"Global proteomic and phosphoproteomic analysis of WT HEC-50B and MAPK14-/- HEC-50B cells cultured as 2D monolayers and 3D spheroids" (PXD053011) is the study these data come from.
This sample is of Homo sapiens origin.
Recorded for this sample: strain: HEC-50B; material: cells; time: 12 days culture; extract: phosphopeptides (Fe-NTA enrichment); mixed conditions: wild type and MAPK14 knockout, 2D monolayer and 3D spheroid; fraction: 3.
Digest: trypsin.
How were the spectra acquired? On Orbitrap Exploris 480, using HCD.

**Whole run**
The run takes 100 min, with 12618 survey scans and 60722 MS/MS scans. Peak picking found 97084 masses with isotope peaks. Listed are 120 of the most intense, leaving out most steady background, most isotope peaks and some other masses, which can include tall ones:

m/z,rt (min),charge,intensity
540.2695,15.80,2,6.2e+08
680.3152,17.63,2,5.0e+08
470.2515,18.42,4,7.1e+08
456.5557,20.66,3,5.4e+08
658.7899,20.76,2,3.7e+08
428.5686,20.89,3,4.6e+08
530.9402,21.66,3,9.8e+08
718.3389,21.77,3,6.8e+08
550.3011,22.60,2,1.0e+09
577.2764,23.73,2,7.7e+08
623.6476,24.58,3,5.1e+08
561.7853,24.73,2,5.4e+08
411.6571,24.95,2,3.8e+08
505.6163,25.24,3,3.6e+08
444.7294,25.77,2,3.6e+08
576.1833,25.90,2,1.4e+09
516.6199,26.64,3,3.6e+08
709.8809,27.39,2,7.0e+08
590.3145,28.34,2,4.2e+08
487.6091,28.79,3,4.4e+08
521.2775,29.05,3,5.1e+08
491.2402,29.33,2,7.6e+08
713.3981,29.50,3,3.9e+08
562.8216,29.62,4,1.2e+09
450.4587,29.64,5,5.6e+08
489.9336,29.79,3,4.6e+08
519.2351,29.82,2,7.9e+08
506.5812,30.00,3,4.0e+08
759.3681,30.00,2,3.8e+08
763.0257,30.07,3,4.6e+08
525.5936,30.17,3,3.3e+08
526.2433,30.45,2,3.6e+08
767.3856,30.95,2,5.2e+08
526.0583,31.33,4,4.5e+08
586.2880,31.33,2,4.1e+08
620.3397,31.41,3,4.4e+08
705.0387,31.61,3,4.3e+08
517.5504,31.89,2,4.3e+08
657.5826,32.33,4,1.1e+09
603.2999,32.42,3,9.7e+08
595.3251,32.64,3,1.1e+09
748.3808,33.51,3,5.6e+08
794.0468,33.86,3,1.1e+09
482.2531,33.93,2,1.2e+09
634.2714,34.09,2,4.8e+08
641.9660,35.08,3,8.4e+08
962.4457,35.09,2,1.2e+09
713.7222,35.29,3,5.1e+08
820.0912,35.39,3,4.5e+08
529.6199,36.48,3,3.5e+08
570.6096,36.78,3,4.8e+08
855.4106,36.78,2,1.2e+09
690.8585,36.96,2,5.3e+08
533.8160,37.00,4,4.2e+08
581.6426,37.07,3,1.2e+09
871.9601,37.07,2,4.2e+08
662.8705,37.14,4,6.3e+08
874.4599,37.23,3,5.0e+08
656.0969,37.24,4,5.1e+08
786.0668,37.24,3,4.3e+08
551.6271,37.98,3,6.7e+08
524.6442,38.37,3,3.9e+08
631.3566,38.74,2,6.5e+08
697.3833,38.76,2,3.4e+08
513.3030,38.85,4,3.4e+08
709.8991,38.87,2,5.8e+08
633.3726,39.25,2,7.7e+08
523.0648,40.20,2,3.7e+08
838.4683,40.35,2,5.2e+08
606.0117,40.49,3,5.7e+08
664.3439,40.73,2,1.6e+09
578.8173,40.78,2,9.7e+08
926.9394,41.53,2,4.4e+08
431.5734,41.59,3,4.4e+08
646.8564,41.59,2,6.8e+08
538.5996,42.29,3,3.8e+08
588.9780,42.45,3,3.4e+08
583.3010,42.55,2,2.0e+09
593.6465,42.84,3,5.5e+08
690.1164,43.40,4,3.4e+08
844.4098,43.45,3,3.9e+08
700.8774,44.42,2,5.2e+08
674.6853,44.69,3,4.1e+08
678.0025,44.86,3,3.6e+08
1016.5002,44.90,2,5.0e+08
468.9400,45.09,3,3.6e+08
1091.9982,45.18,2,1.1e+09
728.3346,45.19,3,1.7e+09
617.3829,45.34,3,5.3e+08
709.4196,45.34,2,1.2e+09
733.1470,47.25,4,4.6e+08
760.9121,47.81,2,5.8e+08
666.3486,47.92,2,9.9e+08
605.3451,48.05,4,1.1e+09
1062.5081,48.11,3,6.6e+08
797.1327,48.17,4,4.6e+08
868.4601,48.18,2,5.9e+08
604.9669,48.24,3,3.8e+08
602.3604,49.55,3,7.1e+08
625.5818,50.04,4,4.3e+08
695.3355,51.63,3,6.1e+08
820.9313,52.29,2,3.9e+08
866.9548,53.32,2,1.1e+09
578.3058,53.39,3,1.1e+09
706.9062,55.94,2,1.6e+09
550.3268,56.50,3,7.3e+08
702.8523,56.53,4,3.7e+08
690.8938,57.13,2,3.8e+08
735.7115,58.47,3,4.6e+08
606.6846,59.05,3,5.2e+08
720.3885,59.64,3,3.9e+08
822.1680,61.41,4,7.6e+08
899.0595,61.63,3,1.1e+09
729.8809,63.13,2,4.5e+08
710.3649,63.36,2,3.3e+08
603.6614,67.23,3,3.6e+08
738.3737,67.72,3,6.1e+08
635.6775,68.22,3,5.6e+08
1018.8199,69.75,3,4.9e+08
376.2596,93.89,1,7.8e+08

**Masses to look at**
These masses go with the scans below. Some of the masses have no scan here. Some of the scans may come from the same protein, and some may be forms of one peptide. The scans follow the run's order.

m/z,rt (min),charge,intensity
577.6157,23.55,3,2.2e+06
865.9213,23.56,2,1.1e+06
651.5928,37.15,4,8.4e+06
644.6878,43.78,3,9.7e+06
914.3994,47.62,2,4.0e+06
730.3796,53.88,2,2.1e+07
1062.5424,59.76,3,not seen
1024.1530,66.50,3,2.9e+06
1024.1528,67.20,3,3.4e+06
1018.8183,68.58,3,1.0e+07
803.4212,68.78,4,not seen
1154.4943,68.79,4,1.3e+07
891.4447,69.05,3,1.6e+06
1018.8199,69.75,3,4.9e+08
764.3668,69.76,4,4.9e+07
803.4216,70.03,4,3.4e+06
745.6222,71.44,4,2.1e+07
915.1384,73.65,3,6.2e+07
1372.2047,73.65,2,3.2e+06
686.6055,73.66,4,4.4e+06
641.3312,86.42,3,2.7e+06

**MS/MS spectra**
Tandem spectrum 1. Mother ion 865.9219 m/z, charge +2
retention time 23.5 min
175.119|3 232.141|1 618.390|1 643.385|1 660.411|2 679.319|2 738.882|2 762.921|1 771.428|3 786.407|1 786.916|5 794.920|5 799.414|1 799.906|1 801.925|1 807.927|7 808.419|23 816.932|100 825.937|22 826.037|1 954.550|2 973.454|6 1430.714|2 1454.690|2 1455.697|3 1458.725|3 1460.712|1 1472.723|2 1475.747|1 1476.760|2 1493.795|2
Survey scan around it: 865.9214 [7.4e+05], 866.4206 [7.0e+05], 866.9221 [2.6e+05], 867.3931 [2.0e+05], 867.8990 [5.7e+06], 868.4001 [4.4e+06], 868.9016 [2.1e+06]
Fragment annotation: {"175.119": "y_1+ +R", "232.141": "y_2+ +G", "679.319": "y_6+", "660.411": "b_3+ +[+304.2071]-AQR", "973.454": "y_9-H3PO4+", "643.385": "b_3-NH3+", "954.550": "b_6-H3PO4+", "1458.725": "b_11-H3PO4+", "816.932": "parent-H3PO4++"}
Likeliest peptide: [+304.2071]-AQRPQS[+79.9663]C[+57.0215]TSVGR
Conf.: highly likely
Also possible: nothing close

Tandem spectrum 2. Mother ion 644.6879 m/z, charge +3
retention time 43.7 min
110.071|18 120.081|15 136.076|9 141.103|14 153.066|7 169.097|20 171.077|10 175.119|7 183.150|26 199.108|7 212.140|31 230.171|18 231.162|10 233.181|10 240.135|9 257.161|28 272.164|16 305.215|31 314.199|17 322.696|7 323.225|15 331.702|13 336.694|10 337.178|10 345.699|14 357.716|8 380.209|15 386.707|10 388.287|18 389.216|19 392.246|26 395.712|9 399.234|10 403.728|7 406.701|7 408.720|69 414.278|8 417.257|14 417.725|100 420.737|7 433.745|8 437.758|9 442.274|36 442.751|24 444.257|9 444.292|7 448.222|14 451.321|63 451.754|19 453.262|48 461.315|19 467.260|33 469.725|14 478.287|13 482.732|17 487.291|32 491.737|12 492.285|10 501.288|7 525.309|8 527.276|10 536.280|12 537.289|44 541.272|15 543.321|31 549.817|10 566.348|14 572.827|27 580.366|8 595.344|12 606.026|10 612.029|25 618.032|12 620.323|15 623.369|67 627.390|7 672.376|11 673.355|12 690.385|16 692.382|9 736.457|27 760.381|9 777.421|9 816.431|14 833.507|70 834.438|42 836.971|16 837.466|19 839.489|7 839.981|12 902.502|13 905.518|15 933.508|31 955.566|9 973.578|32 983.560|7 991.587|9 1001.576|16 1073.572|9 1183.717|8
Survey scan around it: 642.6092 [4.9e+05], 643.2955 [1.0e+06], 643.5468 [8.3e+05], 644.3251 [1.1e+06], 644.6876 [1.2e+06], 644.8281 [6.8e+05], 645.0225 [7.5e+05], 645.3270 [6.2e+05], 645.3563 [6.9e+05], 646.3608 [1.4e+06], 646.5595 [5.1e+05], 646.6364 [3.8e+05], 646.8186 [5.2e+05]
Fragment annotation: {"451.321": "y_1+ +K[+304.2071]", "566.348": "y_2+ +D", "623.369": "y_3+ +G", "736.457": "y_4+ +L", "833.507": "y_5+ +P", "417.257": "y_5++", "461.315": "b_1+ +[+304.2071]-R", "231.162": "b_1++", "406.701": "b_4++ +PS[+79.9663]S", "595.344": "y_9-H2O++", "627.390": "b_3-H3PO4+", "314.199": "b_3-H3PO4++", "357.716": "b_4-H3PO4++", "448.222": "b_5-H2O++", "902.502": "b_6-H3PO4+", "451.754": "b_6-H3PO4++", "491.737": "b_6-H2O++", "1001.576": "b_7-H3PO4+", "501.288": "b_7-H3PO4++", "541.272": "b_7-H2O++", "549.817": "b_8-H3PO4++", "692.382": "b_11-H3PO4++", "612.029": "parent-H3PO4+++", "305.215": "whole tag"}
Likeliest peptide: [+304.2071]-RPS[+79.9663]STSVPLGDK[+304.2071]
Conf.: highly likely
Also possible: [+304.2071]-RPSS[+79.9663]TSVPLGDK[+304.2071], less likely
Localization is not certain.

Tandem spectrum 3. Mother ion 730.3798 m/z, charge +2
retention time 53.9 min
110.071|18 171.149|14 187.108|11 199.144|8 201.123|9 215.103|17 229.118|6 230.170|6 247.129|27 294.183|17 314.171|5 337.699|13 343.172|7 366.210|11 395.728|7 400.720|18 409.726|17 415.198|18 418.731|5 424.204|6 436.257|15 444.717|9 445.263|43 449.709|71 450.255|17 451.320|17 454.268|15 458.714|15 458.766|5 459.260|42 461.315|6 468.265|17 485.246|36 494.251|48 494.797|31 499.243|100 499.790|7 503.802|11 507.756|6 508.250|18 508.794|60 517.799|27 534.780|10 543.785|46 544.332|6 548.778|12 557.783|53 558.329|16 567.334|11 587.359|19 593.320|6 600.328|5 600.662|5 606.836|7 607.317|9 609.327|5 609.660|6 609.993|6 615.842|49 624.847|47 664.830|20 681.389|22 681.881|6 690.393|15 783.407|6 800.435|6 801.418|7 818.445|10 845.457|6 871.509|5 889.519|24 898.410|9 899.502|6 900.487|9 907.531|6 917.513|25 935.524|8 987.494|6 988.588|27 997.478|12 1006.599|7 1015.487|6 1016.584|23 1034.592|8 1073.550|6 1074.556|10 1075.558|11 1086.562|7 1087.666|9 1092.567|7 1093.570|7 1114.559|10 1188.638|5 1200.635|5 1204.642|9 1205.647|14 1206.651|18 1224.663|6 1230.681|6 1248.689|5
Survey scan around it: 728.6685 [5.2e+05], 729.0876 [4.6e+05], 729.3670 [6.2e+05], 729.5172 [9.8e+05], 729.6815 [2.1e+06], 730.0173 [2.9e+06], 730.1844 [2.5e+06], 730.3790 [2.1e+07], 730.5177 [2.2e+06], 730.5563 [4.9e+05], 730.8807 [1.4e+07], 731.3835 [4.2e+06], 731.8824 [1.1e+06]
Fragment annotation: {"247.129": "y_2+ +DL", "445.263": "y_4+ +VV", "544.332": "y_5+ +V", "461.315": "b_1+ +[+304.2071]-R", "415.198": "b_5++", "458.714": "b_6++ +S", "1015.487": "b_7+ +V", "508.250": "b_7++", "1114.559": "b_8+ +V", "557.783": "b_8++", "607.317": "b_9++ +V", "664.830": "b_10++ +D", "229.118": "y_2-H2O+", "587.359": "b_3-H3PO4+", "366.210": "b_5-H3PO4++", "818.445": "b_6-H3PO4+", "898.410": "b_6-H2O+", "409.726": "b_6-H3PO4++", "449.709": "b_6-H2O++", "917.513": "b_7-H3PO4+", "997.478": "b_7-H2O+", "459.260": "b_7-H3PO4++", "499.243": "b_7-H2O++", "1016.584": "b_8-H3PO4+", "508.794": "b_8-H3PO4++", "548.778": "b_8-H2O++", "558.329": "b_9-H3PO4++", "1230.681": "b_10-H3PO4+", "615.842": "b_10-H3PO4++", "987.494": "a_7+", "1086.562": "a_8+", "681.389": "parent-H3PO4++", "171.149": "internal VV-CO", "187.108": "internal SV", "199.144": "internal VV", "215.103": "internal VD", "314.171": "internal VVD"}
Likeliest peptide: [+304.2071]-RGS[+79.9663]SGSVVVDL
Conf.: almost certain
Also possible: nothing close

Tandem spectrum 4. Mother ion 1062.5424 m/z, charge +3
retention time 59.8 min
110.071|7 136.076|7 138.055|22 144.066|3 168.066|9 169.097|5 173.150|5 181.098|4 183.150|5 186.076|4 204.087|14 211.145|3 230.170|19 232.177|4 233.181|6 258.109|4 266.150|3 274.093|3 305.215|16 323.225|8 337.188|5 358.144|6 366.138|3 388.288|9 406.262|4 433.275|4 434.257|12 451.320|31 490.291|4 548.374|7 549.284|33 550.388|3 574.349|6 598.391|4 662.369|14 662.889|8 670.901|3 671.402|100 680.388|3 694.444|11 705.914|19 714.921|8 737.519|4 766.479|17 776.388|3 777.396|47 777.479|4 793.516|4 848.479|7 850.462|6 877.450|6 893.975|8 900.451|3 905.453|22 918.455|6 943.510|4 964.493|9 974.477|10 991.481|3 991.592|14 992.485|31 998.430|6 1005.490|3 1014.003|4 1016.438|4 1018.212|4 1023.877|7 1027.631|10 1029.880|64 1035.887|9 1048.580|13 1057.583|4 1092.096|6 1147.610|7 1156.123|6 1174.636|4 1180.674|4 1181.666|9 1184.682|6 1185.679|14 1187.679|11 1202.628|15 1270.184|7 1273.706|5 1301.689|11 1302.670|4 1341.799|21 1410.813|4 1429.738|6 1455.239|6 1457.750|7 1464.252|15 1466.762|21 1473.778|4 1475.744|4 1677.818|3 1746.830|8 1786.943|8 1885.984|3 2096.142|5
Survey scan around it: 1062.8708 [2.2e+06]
Fragment annotation: {"451.320": "y_1+ +K[+304.2071]", "598.391": "y_2+ +F", "766.479": "y_4+ +PA", "991.592": "y_6+ +PQ", "574.349": "y_7++ +R", "1341.799": "y_9+ +PP", "671.402": "y_9++", "434.257": "b_1+ +[+304.2071]-E", "549.284": "b_2+ +D", "662.369": "b_3+ +L", "777.396": "b_4+ +D", "905.453": "b_5+ +Q", "992.485": "b_6+ +S", "1202.628": "b_8+ +PL", "1301.689": "b_9+ +V", "1475.744": "b_11+ +SS", "1677.818": "b_13+ +SD", "662.889": "y_9-NH3++", "1410.813": "y_10-H3PO4+", "705.914": "y_10-H3PO4++", "850.462": "y_13-H3PO4++", "1786.943": "y_14-H3PO4+", "893.975": "y_14-H3PO4++", "943.510": "y_15-H3PO4++", "2096.142": "y_17-H3PO4+", "1048.580": "y_17-H3PO4++", "1092.096": "y_18-H3PO4++", "1156.123": "y_19-H3PO4++", "1270.184": "y_21-H3PO4++", "974.477": "b_6-H2O+", "1457.750": "b_11-H2O+", "1746.830": "b_14-H3PO4+", "406.262": "a_1+", "964.493": "a_6+", "1174.636": "a_8+", "1029.880": "parent-H3PO4+++", "169.097": "internal PA", "183.150": "internal PL-CO", "211.145": "internal PL", "305.215": "whole tag"}
Likeliest peptide: [+304.2071]-EDLDQSPLVSSSDS[+79.9663]PPRPQPAFK[+304.2071]
Conf.: almost certain
Also possible: nothing close

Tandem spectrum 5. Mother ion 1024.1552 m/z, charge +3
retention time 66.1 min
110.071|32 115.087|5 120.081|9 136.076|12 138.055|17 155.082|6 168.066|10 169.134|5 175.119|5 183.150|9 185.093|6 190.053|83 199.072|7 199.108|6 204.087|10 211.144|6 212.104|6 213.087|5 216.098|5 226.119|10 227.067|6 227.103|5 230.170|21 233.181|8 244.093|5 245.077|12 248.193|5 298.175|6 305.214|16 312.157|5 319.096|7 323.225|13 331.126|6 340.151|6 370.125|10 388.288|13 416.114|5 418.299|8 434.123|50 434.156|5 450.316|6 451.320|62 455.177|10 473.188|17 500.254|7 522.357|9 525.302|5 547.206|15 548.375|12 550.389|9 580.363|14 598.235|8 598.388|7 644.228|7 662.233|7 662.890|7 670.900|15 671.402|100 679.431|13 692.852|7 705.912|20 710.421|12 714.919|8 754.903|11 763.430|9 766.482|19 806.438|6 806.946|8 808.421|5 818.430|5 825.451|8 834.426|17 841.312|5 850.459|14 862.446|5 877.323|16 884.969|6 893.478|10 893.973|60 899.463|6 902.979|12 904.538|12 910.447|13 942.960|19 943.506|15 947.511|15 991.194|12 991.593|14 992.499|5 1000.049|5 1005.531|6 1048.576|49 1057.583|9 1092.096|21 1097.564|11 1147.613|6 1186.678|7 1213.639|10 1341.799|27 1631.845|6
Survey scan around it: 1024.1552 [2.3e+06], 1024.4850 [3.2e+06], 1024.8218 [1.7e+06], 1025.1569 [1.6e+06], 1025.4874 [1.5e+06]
Against scan 4, this peptide measures about 115.16 Da lighter. The peaks in common include scan 4's y_1+, y_2+, y_4+, y_6+, y_9+ and y_9++. Moved by the same mass: that scan's b_1+ to 319.096 (b_2+ here), b_2+ to 434.123 (b_3+ here), b_3+ to 547.206 (b_4+ here), b_4+ to 662.233 (b_5+ here), b_6+ to 877.323 (b_7+ here).
Fragment annotation: {"451.320": "y_1+ +K[+304.2071]", "598.388": "y_2+ +F", "766.482": "y_4+ +PA", "991.593": "y_6+ +PQ", "1341.799": "y_9+ +PPR", "671.402": "y_9++", "754.903": "y_10++ +S[+79.9663]", "942.960": "y_14++", "992.499": "y_15++ +V", "1097.564": "y_17++ +PL", "190.053": "b_1+ +[+42.0106]-M[+15.9949]", "319.096": "b_2+ +E", "434.123": "b_3+ +D", "547.206": "b_4+ +L", "662.233": "b_5+ +D", "877.323": "b_7+ +QS", "662.890": "y_9-NH3++", "705.912": "y_10-H3PO4++", "763.430": "y_11-H3PO4++", "806.946": "y_12-H3PO4++", "850.459": "y_13-H3PO4++", "893.973": "y_14-H3PO4++", "943.506": "y_15-H3PO4++", "1000.049": "y_16-H3PO4++", "1048.576": "y_17-H3PO4++", "1092.096": "y_18-H3PO4++", "1213.639": "y_20-H3PO4++", "370.125": "b_3-CH4SO+", "416.114": "b_3-H2O+", "598.235": "b_5-CH4SO+", "644.228": "b_5-H2O+", "183.150": "internal PL-CO", "185.093": "internal SP", "211.144": "internal PL", "216.098": "internal QS", "226.119": "internal PQ", "227.067": "internal ED-H2O", "244.093": "internal DQ", "245.077": "internal ED", "298.175": "internal SPL", "331.126": "internal DQS", "473.188": "internal EDLD", "120.081": "F immonium", "305.214": "whole tag"}
Likeliest peptide: [+42.0106]-M[+15.9949]EDLDQSPLVSSSDS[+79.9663]PPRPQPAFK[+304.2071]
Conf.: almost certain
Also possible: nothing close

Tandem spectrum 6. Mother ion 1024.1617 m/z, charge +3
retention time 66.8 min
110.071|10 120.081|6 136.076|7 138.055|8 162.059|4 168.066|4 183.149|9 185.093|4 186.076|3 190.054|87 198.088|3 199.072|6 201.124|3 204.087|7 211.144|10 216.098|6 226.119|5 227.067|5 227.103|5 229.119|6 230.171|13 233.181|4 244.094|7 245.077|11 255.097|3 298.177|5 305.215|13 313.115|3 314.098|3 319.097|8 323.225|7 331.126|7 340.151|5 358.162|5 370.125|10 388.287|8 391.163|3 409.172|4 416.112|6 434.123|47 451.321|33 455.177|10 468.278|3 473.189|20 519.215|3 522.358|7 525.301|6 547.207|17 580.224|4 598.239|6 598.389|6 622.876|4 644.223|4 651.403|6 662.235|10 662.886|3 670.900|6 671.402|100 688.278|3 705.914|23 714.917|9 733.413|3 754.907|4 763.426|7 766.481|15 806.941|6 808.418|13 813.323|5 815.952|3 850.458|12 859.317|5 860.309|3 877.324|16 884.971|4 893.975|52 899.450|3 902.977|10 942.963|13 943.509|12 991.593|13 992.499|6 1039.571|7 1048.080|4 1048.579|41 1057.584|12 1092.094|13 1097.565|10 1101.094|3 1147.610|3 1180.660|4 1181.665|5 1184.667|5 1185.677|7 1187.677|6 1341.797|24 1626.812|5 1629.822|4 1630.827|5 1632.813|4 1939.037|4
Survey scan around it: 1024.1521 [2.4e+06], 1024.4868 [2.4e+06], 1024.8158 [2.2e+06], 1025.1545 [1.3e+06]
Same precursor as scan 5. Recurring here: scan 5's y_4+, y_6+, y_9+, y_9++, y_10++, y_14++, y_15++ and y_17++.
Fragment annotation: {"451.321": "y_1+ +K[+304.2071]", "598.389": "y_2+ +F", "766.481": "y_4+ +PA", "991.593": "y_6+ +PQ", "622.876": "y_8++ +PR", "1341.797": "y_9+ +P", "671.402": "y_9++", "754.907": "y_10++ +S[+79.9663]", "899.450": "y_13++ +SSD", "942.963": "y_14++ +S", "992.499": "y_15++ +V", "1097.565": "y_17++ +PL", "190.054": "b_1+ +[+42.0106]-M[+15.9949]", "319.097": "b_2+ +E", "434.123": "b_3+ +D", "547.207": "b_4+ +L", "662.235": "b_5+ +D", "877.324": "b_7+ +QS", "662.886": "y_9-NH3++", "705.914": "y_10-H3PO4++", "763.426": "y_11-H3PO4++", "806.941": "y_12-H3PO4++", "850.458": "y_13-H3PO4++", "893.975": "y_14-H3PO4++", "943.509": "y_15-H3PO4++", "1048.579": "y_17-H3PO4++", "1092.094": "y_18-H3PO4++", "255.097": "b_2-CH4SO+", "370.125": "b_3-CH4SO+", "416.112": "b_3-H2O+", "598.239": "b_5-CH4SO+", "644.223": "b_5-H2O+", "813.323": "b_7-CH4SO+", "859.317": "b_7-H2O+", "162.059": "a_1+", "519.215": "a_4+", "183.149": "internal PL-CO", "185.093": "internal SP", "198.088": "internal QS-H2O", "201.124": "internal DL-CO", "211.144": "internal PL", "216.098": "internal QS", "226.119": "internal PQ", "227.067": "internal ED-H2O", "229.119": "internal DL", "244.094": "internal DQ", "245.077": "internal ED", "298.177": "internal SPL", "313.115": "internal DQS-H2O", "331.126": "internal DQS", "340.151": "internal EDL-H2O", "358.162": "internal EDL", "473.189": "internal EDLD", "120.081": "F immonium", "305.215": "whole tag"}
Likeliest peptide: [+42.0106]-M[+15.9949]EDLDQSPLVSSSDS[+79.9663]PPRPQPAFK[+304.2071]
Conf.: highly likely
Also possible: nothing close

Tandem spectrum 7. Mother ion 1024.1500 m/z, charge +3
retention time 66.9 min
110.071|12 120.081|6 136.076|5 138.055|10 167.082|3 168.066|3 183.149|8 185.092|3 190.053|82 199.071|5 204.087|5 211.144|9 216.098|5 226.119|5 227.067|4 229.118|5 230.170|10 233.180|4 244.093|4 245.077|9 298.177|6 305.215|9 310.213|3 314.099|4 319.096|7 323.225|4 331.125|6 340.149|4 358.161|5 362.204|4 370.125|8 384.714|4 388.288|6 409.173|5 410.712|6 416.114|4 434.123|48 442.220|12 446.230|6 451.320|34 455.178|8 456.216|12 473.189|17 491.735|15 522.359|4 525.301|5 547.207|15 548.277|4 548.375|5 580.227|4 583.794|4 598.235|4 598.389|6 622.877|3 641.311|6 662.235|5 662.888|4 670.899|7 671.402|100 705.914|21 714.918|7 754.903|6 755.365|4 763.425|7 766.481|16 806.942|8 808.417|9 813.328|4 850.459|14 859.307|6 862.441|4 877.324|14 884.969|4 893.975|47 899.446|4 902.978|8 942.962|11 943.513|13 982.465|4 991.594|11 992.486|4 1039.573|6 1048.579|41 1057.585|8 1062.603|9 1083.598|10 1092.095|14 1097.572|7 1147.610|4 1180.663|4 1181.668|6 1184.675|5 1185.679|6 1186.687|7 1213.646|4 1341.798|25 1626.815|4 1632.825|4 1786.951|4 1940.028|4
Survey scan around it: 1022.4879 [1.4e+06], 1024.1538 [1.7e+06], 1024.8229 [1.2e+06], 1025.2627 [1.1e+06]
Same precursor as scan 5. The peaks in common include that scan's y_2+, y_4+, y_6+, y_9+, y_9++, y_10++, y_14++ and y_17++.
Fragment annotation: {"451.320": "y_1+ +K[+304.2071]", "598.389": "y_2+ +F", "766.481": "y_4+ +PA", "991.594": "y_6+ +PQ", "622.877": "y_8++ +PR", "1341.798": "y_9+ +P", "671.402": "y_9++", "754.903": "y_10++ +S[+79.9663]", "899.446": "y_13++ +SSD", "942.962": "y_14++ +S", "1097.572": "y_17++ +PLV", "190.053": "b_1+ +[+42.0106]-M[+15.9949]", "319.096": "b_2+ +E", "434.123": "b_3+ +D", "547.207": "b_4+ +L", "662.235": "b_5+ +D", "877.324": "b_7+ +QS", "662.888": "y_9-NH3++", "705.914": "y_10-H3PO4++", "763.425": "y_11-H3PO4++", "806.942": "y_12-H3PO4++", "850.459": "y_13-H3PO4++", "1786.951": "y_14-H3PO4+", "893.975": "y_14-H3PO4++", "943.513": "y_15-H3PO4++", "1048.579": "y_17-H3PO4++", "1092.095": "y_18-H3PO4++", "1213.646": "y_20-H3PO4++", "370.125": "b_3-CH4SO+", "416.114": "b_3-H2O+", "598.235": "b_5-CH4SO+", "813.328": "b_7-CH4SO+", "859.307": "b_7-H2O+", "167.082": "internal SP-H2O", "183.149": "internal PL-CO", "185.092": "internal SP", "211.144": "internal PL", "216.098": "internal QS", "226.119": "internal PQ", "227.067": "internal ED-H2O", "229.118": "internal DL", "244.093": "internal DQ", "245.077": "internal ED", "298.177": "internal SPL", "310.213": "internal PLV", "331.125": "internal DQS", "340.149": "internal EDL-H2O", "358.161": "internal EDL", "473.189": "internal EDLD", "120.081": "F immonium", "305.215": "whole tag"}
Likeliest peptide: [+42.0106]-M[+15.9949]EDLDQSPLVSSSDS[+79.9663]PPRPQPAFK[+304.2071]
Conf.: almost certain
Also possible: nothing close

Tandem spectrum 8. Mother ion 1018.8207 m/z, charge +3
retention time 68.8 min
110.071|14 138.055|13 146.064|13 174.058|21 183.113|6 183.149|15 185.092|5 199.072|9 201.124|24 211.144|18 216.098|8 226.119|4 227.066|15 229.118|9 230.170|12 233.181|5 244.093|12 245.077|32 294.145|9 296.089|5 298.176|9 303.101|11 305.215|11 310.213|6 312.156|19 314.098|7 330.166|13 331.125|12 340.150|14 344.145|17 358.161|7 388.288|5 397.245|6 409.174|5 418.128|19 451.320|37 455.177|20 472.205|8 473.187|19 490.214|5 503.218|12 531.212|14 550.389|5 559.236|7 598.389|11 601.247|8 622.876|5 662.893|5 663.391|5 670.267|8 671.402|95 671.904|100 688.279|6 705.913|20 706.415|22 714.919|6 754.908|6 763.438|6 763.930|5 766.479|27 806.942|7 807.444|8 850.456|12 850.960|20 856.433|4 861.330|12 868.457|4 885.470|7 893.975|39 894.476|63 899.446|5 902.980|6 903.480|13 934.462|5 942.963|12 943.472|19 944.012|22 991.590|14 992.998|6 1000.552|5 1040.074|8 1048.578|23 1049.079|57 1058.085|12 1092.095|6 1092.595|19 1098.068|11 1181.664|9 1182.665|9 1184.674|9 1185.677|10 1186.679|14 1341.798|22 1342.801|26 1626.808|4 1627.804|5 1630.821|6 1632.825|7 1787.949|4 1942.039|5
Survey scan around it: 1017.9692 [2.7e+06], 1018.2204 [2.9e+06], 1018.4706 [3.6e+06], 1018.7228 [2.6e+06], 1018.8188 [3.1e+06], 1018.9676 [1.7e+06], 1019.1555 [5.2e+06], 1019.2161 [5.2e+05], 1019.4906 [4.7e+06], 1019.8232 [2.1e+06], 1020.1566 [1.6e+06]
Compared with scan 7, the neutral mass is about 15.99 Da lighter. The peaks in common include scan 7's y_4+, y_6+, y_8++, y_9+, y_9++, y_10++, y_13++ and y_14++. Shifted by that mass: that scan's b_2+ to 303.101, b_3+ to 418.128, b_4+ to 531.212, b_7+ to 861.330.
Fragment annotation: {"451.320": "y_1+ +K[+304.2071]", "598.389": "y_2+ +F", "766.479": "y_4+ +PA", "991.590": "y_6+ +PQ", "622.876": "y_8++ +PR", "1341.798": "y_9+ +P", "671.402": "y_9++", "754.908": "y_10++ +S[+79.9663]", "899.446": "y_13++ +SSD", "942.963": "y_14++ +S", "174.058": "b_1+ +[+42.0106]-M", "303.101": "b_2+ +E", "418.128": "b_3+ +D", "531.212": "b_4+ +L", "861.330": "b_7+ +DQS", "662.893": "y_9-NH3++", "705.913": "y_10-H3PO4++", "806.942": "y_12-H3PO4++", "850.456": "y_13-H3PO4++", "893.975": "y_14-H3PO4++", "1048.578": "y_17-H3PO4++", "1092.095": "y_18-H3PO4++", "146.064": "a_1+", "503.218": "a_4+", "298.176": "internal SPL", "310.213": "internal PLV", "331.125": "internal DQS", "340.150": "internal EDL-H2O", "344.145": "internal DLD", "358.161": "internal EDL", "397.245": "internal SPLV", "472.205": "internal DLDQ", "473.187": "internal EDLD", "305.215": "whole tag", "663.391": "y_9-NH3++ isotope", "671.904": "y_9++ isotope", "706.415": "y_10-H3PO4++ isotope", "807.444": "y_12-H3PO4++ isotope", "850.960": "y_13-H3PO4++ isotope", "894.476": "y_14-H3PO4++ isotope", "943.472": "y_14++ isotope", "1049.079": "y_17-H3PO4++ isotope", "1342.801": "y_9+ isotope"}
Likeliest peptide: [+42.0106]-MEDLDQSPLVSSSDS[+79.9663]PPRPQPAFK[+304.2071]
Conf.: highly likely
Also possible: nothing close

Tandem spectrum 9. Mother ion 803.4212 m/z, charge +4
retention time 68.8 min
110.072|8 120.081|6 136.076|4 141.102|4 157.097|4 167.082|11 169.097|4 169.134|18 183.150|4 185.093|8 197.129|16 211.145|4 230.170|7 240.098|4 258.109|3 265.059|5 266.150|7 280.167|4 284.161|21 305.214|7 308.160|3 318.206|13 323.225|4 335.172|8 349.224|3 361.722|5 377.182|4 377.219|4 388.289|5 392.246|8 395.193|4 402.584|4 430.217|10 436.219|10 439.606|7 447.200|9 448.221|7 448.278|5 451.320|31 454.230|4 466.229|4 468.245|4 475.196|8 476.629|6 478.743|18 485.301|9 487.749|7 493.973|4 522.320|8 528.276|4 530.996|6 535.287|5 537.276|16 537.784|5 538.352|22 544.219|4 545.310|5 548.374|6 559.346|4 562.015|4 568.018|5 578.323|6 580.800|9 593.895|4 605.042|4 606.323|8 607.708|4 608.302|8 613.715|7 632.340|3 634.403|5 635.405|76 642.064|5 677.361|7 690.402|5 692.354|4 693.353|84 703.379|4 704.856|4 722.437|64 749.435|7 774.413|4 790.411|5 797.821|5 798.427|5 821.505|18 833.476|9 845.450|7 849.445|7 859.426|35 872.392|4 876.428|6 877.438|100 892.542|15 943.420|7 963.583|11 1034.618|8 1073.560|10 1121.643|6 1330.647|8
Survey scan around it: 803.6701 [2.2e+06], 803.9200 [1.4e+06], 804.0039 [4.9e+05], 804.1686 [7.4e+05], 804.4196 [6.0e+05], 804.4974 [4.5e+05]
Fragment annotation: {"451.320": "y_1+ +K[+304.2071]", "538.352": "y_2+ +S", "635.405": "y_3+ +P", "318.206": "y_3++", "722.437": "y_4+ +S", "361.722": "y_4++", "821.505": "y_5+ +V", "892.542": "y_6+ +A", "963.583": "y_7+ +A", "1034.618": "y_8+ +A", "1121.643": "y_9+ +S", "798.427": "y_13++", "392.246": "b_1+ +[+304.2071]-S", "578.323": "b_2+ +W", "693.353": "b_3+ +D", "790.411": "b_4+ +P", "877.438": "b_5+ +S", "1073.560": "b_7+ +PV", "749.435": "y_13-H3PO4++", "833.476": "y_15-H3PO4++", "859.426": "b_5-H2O+", "849.445": "a_5+", "141.102": "internal PA-CO", "157.097": "internal PS-CO", "167.082": "internal PS-H2O", "169.097": "internal PA", "169.134": "internal PV-CO", "183.150": "internal PL-CO", "185.093": "internal PS", "197.129": "internal PV", "211.145": "internal PL", "265.059": "internal PS[+79.9663]", "266.150": "internal PAP", "284.161": "internal SPV", "468.245": "internal PSPVS", "475.196": "internal PS[+79.9663]PL", "305.214": "whole tag"}
Likeliest peptide: [+304.2071]-SWDPSPVSSTVPAPS[+79.9663]PLSAAAVSPSK[+304.2071]
Conf.: highly likely
Also possible: nothing close

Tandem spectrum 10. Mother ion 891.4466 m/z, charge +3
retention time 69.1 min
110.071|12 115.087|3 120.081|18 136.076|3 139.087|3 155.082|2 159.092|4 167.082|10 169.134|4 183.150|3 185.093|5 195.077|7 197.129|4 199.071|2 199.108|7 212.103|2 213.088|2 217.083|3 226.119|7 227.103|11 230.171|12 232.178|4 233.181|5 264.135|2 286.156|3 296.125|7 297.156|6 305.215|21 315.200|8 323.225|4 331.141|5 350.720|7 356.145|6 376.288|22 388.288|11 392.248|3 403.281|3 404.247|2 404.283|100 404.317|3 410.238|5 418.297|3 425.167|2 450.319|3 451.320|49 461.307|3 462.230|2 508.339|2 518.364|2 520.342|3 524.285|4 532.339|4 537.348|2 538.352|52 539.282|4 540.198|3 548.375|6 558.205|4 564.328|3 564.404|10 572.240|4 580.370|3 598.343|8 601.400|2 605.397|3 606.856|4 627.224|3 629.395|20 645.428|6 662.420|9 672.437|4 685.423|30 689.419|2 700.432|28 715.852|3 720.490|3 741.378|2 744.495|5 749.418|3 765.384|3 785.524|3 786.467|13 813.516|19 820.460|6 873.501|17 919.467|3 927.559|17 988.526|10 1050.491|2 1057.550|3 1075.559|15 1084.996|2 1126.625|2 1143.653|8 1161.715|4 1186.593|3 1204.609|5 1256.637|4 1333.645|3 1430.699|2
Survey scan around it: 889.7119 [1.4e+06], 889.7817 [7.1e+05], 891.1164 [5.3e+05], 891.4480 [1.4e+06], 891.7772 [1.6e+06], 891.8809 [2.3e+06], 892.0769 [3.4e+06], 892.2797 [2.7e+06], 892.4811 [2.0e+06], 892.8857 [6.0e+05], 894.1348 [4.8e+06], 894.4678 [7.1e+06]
Fragment annotation: {"451.320": "y_1+ +K[+304.2071]", "538.352": "y_2+ +S", "685.423": "y_3+ +F", "786.467": "y_4+ +T", "873.501": "y_5+ +S", "988.526": "y_6+ +D", "1075.559": "y_7+ +S", "1204.609": "y_8+ +E", "1333.645": "y_9+ +E", "1430.699": "y_10+ +P", "715.852": "y_10++", "404.283": "b_1+ +[+304.2071]-V", "629.395": "b_3+ +PQ", "700.432": "b_4+ +A", "813.516": "b_5+ +L", "927.559": "b_6+ +N", "520.342": "y_2-H2O+", "1057.550": "y_7-H2O+", "1186.593": "y_8-H2O+", "1143.653": "b_8-H3PO4+", "376.288": "a_1+", "601.400": "a_3+", "672.437": "a_4+", "785.524": "a_5+", "199.071": "internal ES-H2O", "199.108": "internal PE-CO", "217.083": "internal ES", "226.119": "internal PQ", "227.103": "internal PE", "297.156": "internal PQA", "356.145": "internal PEE", "410.238": "internal PQAL", "524.285": "internal PQALN", "558.205": "internal PEESD", "120.081": "F immonium", "305.215": "whole tag"}
Likeliest peptide: [+304.2071]-VPQALNFS[+79.9663]PEESDSTFSK[+304.2071] as its M+1 isotope
Conf.: almost certain
Also possible: nothing close

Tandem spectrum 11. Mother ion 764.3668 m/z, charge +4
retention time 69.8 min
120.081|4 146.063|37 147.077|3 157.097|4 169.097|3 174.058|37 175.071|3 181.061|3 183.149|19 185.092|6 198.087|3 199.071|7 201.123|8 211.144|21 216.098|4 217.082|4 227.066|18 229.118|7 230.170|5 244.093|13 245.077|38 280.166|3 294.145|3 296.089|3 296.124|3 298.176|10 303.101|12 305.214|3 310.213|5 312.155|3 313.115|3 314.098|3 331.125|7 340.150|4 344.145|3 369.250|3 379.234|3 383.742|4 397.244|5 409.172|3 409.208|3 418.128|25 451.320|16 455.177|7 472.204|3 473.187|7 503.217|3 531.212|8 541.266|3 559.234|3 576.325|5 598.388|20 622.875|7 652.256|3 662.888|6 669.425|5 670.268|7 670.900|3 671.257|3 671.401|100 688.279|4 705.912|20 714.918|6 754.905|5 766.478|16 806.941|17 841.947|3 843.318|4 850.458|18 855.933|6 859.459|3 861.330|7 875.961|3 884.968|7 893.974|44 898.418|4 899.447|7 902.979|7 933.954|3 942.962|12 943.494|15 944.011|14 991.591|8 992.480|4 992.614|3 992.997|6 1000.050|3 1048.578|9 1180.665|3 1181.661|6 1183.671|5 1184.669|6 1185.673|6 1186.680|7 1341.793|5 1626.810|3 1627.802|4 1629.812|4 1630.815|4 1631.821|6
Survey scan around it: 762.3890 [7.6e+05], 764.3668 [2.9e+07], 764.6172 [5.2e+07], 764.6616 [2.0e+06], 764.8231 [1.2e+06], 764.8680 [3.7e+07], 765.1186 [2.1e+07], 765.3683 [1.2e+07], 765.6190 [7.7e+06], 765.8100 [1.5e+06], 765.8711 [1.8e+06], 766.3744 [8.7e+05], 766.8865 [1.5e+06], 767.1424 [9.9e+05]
Same neutral mass as scan 8, at another charge. Recurring here: scan 8's y_4+, y_6+, y_8++, y_9+, y_9++, y_10++, y_13++ and y_14++.
Fragment annotation: {"451.320": "y_1+ +K[+304.2071]", "598.388": "y_2+ +F", "669.425": "y_3+ +A", "766.478": "y_4+ +P", "383.742": "y_4++", "991.591": "y_6+ +PQ", "622.875": "y_8++ +PR", "1341.793": "y_9+ +P", "671.401": "y_9++", "754.905": "y_10++ +S[+79.9663]", "855.933": "y_12++ +SD", "899.447": "y_13++ +S", "942.962": "y_14++ +S", "174.058": "b_1+ +[+42.0106]-M", "303.101": "b_2+ +E", "418.128": "b_3+ +D", "531.212": "b_4+ +L", "861.330": "b_7+ +DQS", "662.888": "y_9-NH3++", "705.912": "y_10-H3PO4++", "806.941": "y_12-H3PO4++", "850.458": "y_13-H3PO4++", "893.974": "y_14-H3PO4++", "933.954": "y_14-H2O++", "1000.050": "y_16-H3PO4++", "1048.578": "y_17-H3PO4++", "843.318": "b_7-H2O+", "146.063": "a_1+", "503.217": "a_4+", "147.077": "internal SS-CO", "157.097": "internal SP-CO", "169.097": "internal PA", "175.071": "internal SS", "183.149": "internal PL-CO", "185.092": "internal SP", "198.087": "internal QS-H2O", "201.123": "internal DL-CO", "211.144": "internal PL", "216.098": "internal QS", "217.082": "internal ED-CO", "227.066": "internal ED-H2O", "229.118": "internal DL", "244.093": "internal DQ", "245.077": "internal ED", "280.166": "internal SPL-H2O", "298.176": "internal SPL", "310.213": "internal PLV", "313.115": "internal DQS-H2O", "331.125": "internal DQS", "344.145": "internal DLD", "397.244": "internal SPLV", "472.204": "internal DLDQ", "473.187": "internal EDLD", "576.325": "internal PPRPQ", "120.081": "F immonium", "305.214": "whole tag"}
Likeliest peptide: [+42.0106]-MEDLDQSPLVSSSDS[+79.9663]PPRPQPAFK[+304.2071]
Conf.: highly likely
Also possible: nothing close

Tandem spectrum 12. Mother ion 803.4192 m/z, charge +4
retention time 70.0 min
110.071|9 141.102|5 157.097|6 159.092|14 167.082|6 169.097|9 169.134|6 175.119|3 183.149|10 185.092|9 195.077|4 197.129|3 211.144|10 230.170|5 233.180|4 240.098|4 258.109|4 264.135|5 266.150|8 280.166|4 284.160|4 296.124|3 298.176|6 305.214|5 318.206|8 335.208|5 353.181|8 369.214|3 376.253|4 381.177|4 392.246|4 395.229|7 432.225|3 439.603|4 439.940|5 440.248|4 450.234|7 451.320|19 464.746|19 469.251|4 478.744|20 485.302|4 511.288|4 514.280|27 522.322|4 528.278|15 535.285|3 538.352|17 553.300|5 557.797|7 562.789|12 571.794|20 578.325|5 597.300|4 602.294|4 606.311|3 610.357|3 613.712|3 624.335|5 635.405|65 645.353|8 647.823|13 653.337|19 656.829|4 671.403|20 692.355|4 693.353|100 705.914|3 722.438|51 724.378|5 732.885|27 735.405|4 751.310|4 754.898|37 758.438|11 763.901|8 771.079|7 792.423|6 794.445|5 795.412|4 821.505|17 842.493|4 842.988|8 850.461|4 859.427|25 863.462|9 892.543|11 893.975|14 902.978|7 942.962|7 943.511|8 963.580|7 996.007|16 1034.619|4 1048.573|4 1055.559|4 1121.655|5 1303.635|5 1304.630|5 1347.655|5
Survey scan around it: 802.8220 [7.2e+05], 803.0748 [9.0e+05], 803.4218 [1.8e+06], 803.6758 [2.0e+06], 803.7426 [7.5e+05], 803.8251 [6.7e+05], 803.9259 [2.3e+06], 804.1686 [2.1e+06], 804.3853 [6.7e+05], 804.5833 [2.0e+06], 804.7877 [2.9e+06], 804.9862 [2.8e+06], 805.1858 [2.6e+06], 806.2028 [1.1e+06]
The same precursor as scan 9. A modification may sit on another residue here, which would move the fragments between the two sites. The peaks in common include that scan's y_3+, y_3++, y_4+, y_5+, y_6+, y_7+, y_8+ and y_9+.
Fragment annotation: {"451.320": "y_1+ +K[+304.2071]", "538.352": "y_2+ +S", "635.405": "y_3+ +P", "318.206": "y_3++", "722.438": "y_4+ +S", "821.505": "y_5+ +V", "892.543": "y_6+ +A", "963.580": "y_7+ +A", "1034.619": "y_8+ +A", "1121.655": "y_9+ +S", "758.438": "y_13++", "392.246": "b_1+ +[+304.2071]-S", "578.325": "b_2+ +W", "693.353": "b_3+ +D", "859.427": "b_5-H3PO4+", "266.150": "internal PAP", "280.166": "internal TVP-H2O", "284.160": "internal PVS", "298.176": "internal TVP", "353.181": "internal PAPS", "369.214": "internal TVPA", "395.229": "internal PSPL", "440.248": "internal PLSAA", "450.234": "internal PAPSP", "511.288": "internal PLSAAA", "553.300": "internal PSPLSA", "159.092": "W immonium", "305.214": "whole tag"}
Likeliest peptide: [+304.2071]-SWDPS[+79.9663]PVSSTVPAPSPLSAAAVSPSK[+304.2071]
Conf.: almost certain
Also possible: nothing close

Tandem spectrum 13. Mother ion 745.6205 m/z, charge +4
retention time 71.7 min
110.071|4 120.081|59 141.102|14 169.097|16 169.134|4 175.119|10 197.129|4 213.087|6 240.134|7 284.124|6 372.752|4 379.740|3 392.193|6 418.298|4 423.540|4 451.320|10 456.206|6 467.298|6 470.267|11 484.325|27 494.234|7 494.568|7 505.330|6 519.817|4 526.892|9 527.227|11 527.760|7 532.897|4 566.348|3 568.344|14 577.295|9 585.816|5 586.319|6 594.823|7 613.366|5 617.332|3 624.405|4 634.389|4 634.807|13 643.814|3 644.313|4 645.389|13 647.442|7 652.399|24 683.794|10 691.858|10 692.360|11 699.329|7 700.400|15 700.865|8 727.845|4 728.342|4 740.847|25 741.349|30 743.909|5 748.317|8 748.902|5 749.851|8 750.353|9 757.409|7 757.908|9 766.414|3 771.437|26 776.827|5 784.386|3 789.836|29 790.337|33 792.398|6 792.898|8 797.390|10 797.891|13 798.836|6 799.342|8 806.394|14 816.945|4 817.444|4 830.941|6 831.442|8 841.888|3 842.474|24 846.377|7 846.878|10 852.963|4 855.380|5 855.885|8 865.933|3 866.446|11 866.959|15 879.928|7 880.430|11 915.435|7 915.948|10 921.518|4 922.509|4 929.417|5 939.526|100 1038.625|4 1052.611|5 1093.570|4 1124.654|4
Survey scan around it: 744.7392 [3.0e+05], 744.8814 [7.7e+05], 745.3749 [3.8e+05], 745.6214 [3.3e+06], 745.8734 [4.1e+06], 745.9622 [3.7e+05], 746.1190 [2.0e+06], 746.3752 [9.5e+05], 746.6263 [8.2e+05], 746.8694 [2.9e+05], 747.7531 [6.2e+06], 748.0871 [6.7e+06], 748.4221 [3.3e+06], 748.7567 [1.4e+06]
Fragment annotation: {"175.119": "y_1+ +R", "484.325": "y_4+ +PVI", "613.366": "y_5+ +E", "700.400": "y_6+ +S", "771.437": "y_7+ +A", "842.474": "y_8+ +A", "939.526": "y_9+ +P", "470.267": "y_9++", "1052.611": "y_10+ +L", "683.794": "b_9++", "748.317": "b_10++ +E", "798.836": "b_11++ +T", "532.897": "b_11+++", "855.380": "b_12++ +L", "467.298": "y_4-NH3+", "921.518": "y_9-H2O+", "527.760": "b_7-H3PO4++", "577.295": "b_8-H3PO4++", "634.807": "b_9-H3PO4++", "699.329": "b_10-H3PO4++", "749.851": "b_11-H3PO4++", "789.836": "b_11-H2O++", "806.394": "b_12-H3PO4++", "846.377": "b_12-H2O++", "879.928": "b_13-H3PO4++", "141.102": "internal PA-CO", "169.097": "internal PA", "169.134": "internal PV-CO", "197.129": "internal PV", "240.134": "internal PAA", "456.206": "internal PAASE", "120.081": "F immonium", "750.353": "b_11-H3PO4++ isotope", "790.337": "b_11-H2O++ isotope", "799.342": "b_11++ isotope", "846.878": "b_12-H2O++ isotope", "855.885": "b_12++ isotope", "880.430": "b_13-H3PO4++ isotope"}
Likeliest peptide: [+304.2071]-RRGSS[+79.9663]GS[+79.9663]VDETLFALPAASEPVIR
Conf.: less likely
Also possible: [+304.2071]-RRGS[+79.9663]S[+79.9663]GSVDETLFALPAASEPVIR, less likely; [+304.2071]-RRGS[+79.9663]SGS[+79.9663]VDETLFALPAASEPVIR, less likely
Localization is not certain.

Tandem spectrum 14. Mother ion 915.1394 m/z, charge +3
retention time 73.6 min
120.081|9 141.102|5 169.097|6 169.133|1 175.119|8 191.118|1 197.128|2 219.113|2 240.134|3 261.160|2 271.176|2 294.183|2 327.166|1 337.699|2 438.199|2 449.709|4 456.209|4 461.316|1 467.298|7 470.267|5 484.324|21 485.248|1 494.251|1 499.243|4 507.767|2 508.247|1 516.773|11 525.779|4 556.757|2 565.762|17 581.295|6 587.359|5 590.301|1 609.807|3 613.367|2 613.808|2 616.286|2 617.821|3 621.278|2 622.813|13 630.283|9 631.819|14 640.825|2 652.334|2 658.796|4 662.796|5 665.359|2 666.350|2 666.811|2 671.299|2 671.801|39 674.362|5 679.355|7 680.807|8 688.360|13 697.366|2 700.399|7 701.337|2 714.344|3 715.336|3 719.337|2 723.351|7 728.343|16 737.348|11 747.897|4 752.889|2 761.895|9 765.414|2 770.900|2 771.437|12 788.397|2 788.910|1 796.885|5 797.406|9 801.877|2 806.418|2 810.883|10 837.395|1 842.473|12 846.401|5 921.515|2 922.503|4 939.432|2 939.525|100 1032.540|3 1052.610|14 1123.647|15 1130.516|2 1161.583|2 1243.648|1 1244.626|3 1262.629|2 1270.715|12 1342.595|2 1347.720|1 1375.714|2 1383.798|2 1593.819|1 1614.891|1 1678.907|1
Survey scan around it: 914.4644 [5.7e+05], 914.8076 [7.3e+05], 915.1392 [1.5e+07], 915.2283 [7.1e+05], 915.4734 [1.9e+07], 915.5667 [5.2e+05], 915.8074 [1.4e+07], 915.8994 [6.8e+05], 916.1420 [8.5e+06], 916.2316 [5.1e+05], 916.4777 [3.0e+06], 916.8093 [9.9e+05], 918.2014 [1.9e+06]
Fragment annotation: {"175.119": "y_1+ +R", "484.324": "y_4+ +PVI", "613.367": "y_5+ +E", "700.399": "y_6+ +S", "771.437": "y_7+ +A", "842.473": "y_8+ +A", "939.525": "y_9+ +P", "470.267": "y_9++", "1052.610": "y_10+ +L", "1123.647": "y_11+ +A", "1270.715": "y_12+ +F", "1383.798": "y_13+ +L", "461.316": "b_1+ +[+304.2071]-R", "508.247": "b_7++", "1130.516": "b_8+ +D", "565.762": "b_8++", "630.283": "b_9++ +E", "680.807": "b_10++ +T", "737.348": "b_11++ +L", "810.883": "b_12++ +F", "846.401": "b_13++ +A", "271.176": "y_2-NH3+", "467.298": "y_4-NH3+", "921.515": "y_9-H2O+", "922.503": "y_9-NH3+", "587.359": "b_3-H3PO4+", "294.183": "b_3-H3PO4++", "337.699": "b_4-H3PO4++", "449.709": "b_6-H2O++", "499.243": "b_7-H2O++", "1032.540": "b_8-H3PO4+", "516.773": "b_8-H3PO4++", "556.757": "b_8-H2O++", "1161.583": "b_9-H3PO4+", "581.295": "b_9-H3PO4++", "621.278": "b_9-H2O++", "1262.629": "b_10-H3PO4+", "1342.595": "b_10-H2O+", "631.819": "b_10-H3PO4++", "671.801": "b_10-H2O++", "1375.714": "b_11-H3PO4+", "688.360": "b_11-H3PO4++", "728.343": "b_11-H2O++", "761.895": "b_12-H3PO4++", "801.877": "b_12-H2O++", "1593.819": "b_13-H3PO4+", "797.406": "b_13-H3PO4++", "837.395": "b_13-H2O++", "141.102": "internal PA-CO", "169.097": "internal PA", "169.133": "internal PV-CO", "191.118": "internal FA-CO", "197.128": "internal PV", "219.113": "internal FA", "240.134": "internal PAA", "261.160": "internal LF", "327.166": "internal PAAS", "456.209": "internal PAASE", "120.081": "F immonium"}
Likeliest peptide: [+304.2071]-RGS[+79.9663]SGSVDETLFALPAASEPVIR
Conf.: highly likely
Also possible: [+304.2071]-RGSS[+79.9663]GSVDETLFALPAASEPVIR, less likely
Localization is not certain.

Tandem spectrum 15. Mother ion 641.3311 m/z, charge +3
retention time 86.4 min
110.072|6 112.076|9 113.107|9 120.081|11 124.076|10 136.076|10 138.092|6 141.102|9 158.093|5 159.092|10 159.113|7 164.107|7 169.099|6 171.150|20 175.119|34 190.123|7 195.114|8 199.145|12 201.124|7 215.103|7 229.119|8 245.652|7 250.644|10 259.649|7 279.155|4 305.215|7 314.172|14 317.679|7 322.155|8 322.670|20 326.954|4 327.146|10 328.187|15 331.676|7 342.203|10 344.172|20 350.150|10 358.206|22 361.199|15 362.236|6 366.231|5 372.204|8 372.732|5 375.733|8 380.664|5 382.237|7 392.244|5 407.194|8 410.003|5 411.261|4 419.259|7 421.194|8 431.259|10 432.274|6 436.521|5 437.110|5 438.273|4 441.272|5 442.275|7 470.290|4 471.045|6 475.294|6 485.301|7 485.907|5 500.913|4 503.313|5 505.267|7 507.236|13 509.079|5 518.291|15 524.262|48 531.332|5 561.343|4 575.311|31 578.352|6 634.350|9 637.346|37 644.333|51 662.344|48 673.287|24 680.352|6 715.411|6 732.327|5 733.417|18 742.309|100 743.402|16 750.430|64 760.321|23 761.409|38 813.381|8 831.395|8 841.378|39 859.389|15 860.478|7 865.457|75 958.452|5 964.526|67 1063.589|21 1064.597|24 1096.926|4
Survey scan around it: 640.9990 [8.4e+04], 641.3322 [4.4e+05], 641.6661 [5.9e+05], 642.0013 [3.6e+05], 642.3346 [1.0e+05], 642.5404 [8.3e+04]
Fragment annotation: {"175.119": "y_1+ +R", "361.199": "y_2+ +W", "524.262": "y_3+ +Y", "637.346": "y_4+ +L", "750.430": "y_5+ +L", "865.457": "y_6+ +D", "964.526": "y_7+ +V", "1063.589": "y_8+ +V", "362.236": "b_1+ +[+304.2071]-G", "673.287": "b_4+ +S[+79.9663]SG", "760.321": "b_5+ +S", "859.389": "b_6+ +V", "958.452": "b_7+ +V", "158.093": "y_1-NH3+", "344.172": "y_2-NH3+", "507.236": "y_3-NH3+", "431.259": "b_2-H3PO4+", "518.291": "b_3-H3PO4+", "575.311": "b_4-H3PO4+", "662.344": "b_5-H3PO4+", "742.309": "b_5-H2O+", "761.409": "b_6-H3PO4+", "841.378": "b_6-H2O+", "860.478": "b_7-H3PO4+", "732.327": "a_5+", "831.395": "a_6+", "171.150": "internal VV-CO", "199.145": "internal VV", "201.124": "internal DL-CO", "215.103": "internal VD", "229.119": "internal DL", "314.172": "internal VVD", "322.155": "internal YW-CO", "328.187": "internal VDL", "342.203": "internal DLL", "350.150": "internal YW", "441.272": "internal VDLL", "505.267": "internal DLLY", "136.076": "Y immonium", "159.092": "W immonium", "305.215": "whole tag", "1064.597": "y_8+ isotope"}
Likeliest peptide: [+304.2071]-GS[+79.9663]SGSVVVDLLYWR
Conf.: more likely than not
Also possible: [+304.2071]-GSS[+79.9663]GSVVVDLLYWR, less likely
Localization is not certain.

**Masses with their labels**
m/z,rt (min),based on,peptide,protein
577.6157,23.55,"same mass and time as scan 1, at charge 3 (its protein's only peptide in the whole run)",[+304.2071]-AQRPQS[+79.9663]C[+57.0215]TSVGR,GTSE1 (rests on one peptide)
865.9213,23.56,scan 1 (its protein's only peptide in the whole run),[+304.2071]-AQRPQS[+79.9663]C[+57.0215]TSVGR,GTSE1 (rests on one peptide)
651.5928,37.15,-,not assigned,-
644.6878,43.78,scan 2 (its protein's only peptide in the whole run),[+304.2071]-RPS[+79.9663]STSVPLGDK[+304.2071] (site uncertain),NDE1 (rests on one peptide)
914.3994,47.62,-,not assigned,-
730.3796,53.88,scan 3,[+304.2071]-RGS[+79.9663]SGSVVVDL,a variant or close relative of RTN4
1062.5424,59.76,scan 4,[+304.2071]-EDLDQSPLVSSSDS[+79.9663]PPRPQPAFK[+304.2071],RTN4
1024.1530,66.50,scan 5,[+42.0106]-M[+15.9949]EDLDQSPLVSSSDS[+79.9663]PPRPQPAFK[+304.2071],RTN4
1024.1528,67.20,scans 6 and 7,[+42.0106]-M[+15.9949]EDLDQSPLVSSSDS[+79.9663]PPRPQPAFK[+304.2071],RTN4
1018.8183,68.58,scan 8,[+42.0106]-MEDLDQSPLVSSSDS[+79.9663]PPRPQPAFK[+304.2071],RTN4
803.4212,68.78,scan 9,[+304.2071]-SWDPSPVSSTVPAPS[+79.9663]PLSAAAVSPSK[+304.2071],RTN4
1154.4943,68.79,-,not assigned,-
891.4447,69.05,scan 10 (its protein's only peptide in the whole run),[+304.2071]-VPQALNFS[+79.9663]PEESDSTFSK[+304.2071] as its M+1 isotope,GTSE1 (rests on one peptide)
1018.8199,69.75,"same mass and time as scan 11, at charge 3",[+42.0106]-MEDLDQSPLVSSSDS[+79.9663]PPRPQPAFK[+304.2071],RTN4
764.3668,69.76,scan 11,[+42.0106]-MEDLDQSPLVSSSDS[+79.9663]PPRPQPAFK[+304.2071],RTN4
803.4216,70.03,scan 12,[+304.2071]-SWDPS[+79.9663]PVSSTVPAPSPLSAAAVSPSK[+304.2071],RTN4
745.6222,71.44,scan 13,[+304.2071]-RRGSS[+79.9663]GS[+79.9663]VDETLFALPAASEPVIR (site uncertain),RTN4
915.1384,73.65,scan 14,[+304.2071]-RGS[+79.9663]SGSVDETLFALPAASEPVIR (site uncertain),RTN4
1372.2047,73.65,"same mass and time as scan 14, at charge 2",[+304.2071]-RGS[+79.9663]SGSVDETLFALPAASEPVIR (site uncertain),RTN4
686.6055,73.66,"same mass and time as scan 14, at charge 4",[+304.2071]-RGS[+79.9663]SGSVDETLFALPAASEPVIR (site uncertain),RTN4
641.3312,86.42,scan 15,[+304.2071]-GS[+79.9663]SGSVVVDLLYWR (site uncertain),a variant or close relative of RTN4

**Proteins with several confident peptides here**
- Scans 1 and 10: 2 peptides of G2 and S phase-expressed protein 1 (GTSE1, Q9NYZ3). These scans cover residues 491-502 and 604-621 of its 739 residues.
- Scans 3, 4, 5, 6, 7, 8, 9, 11, 12, 13, 14 and 15: 7 peptides of Reticulon-4 (RTN4, Q9NQC3) or of its close relatives.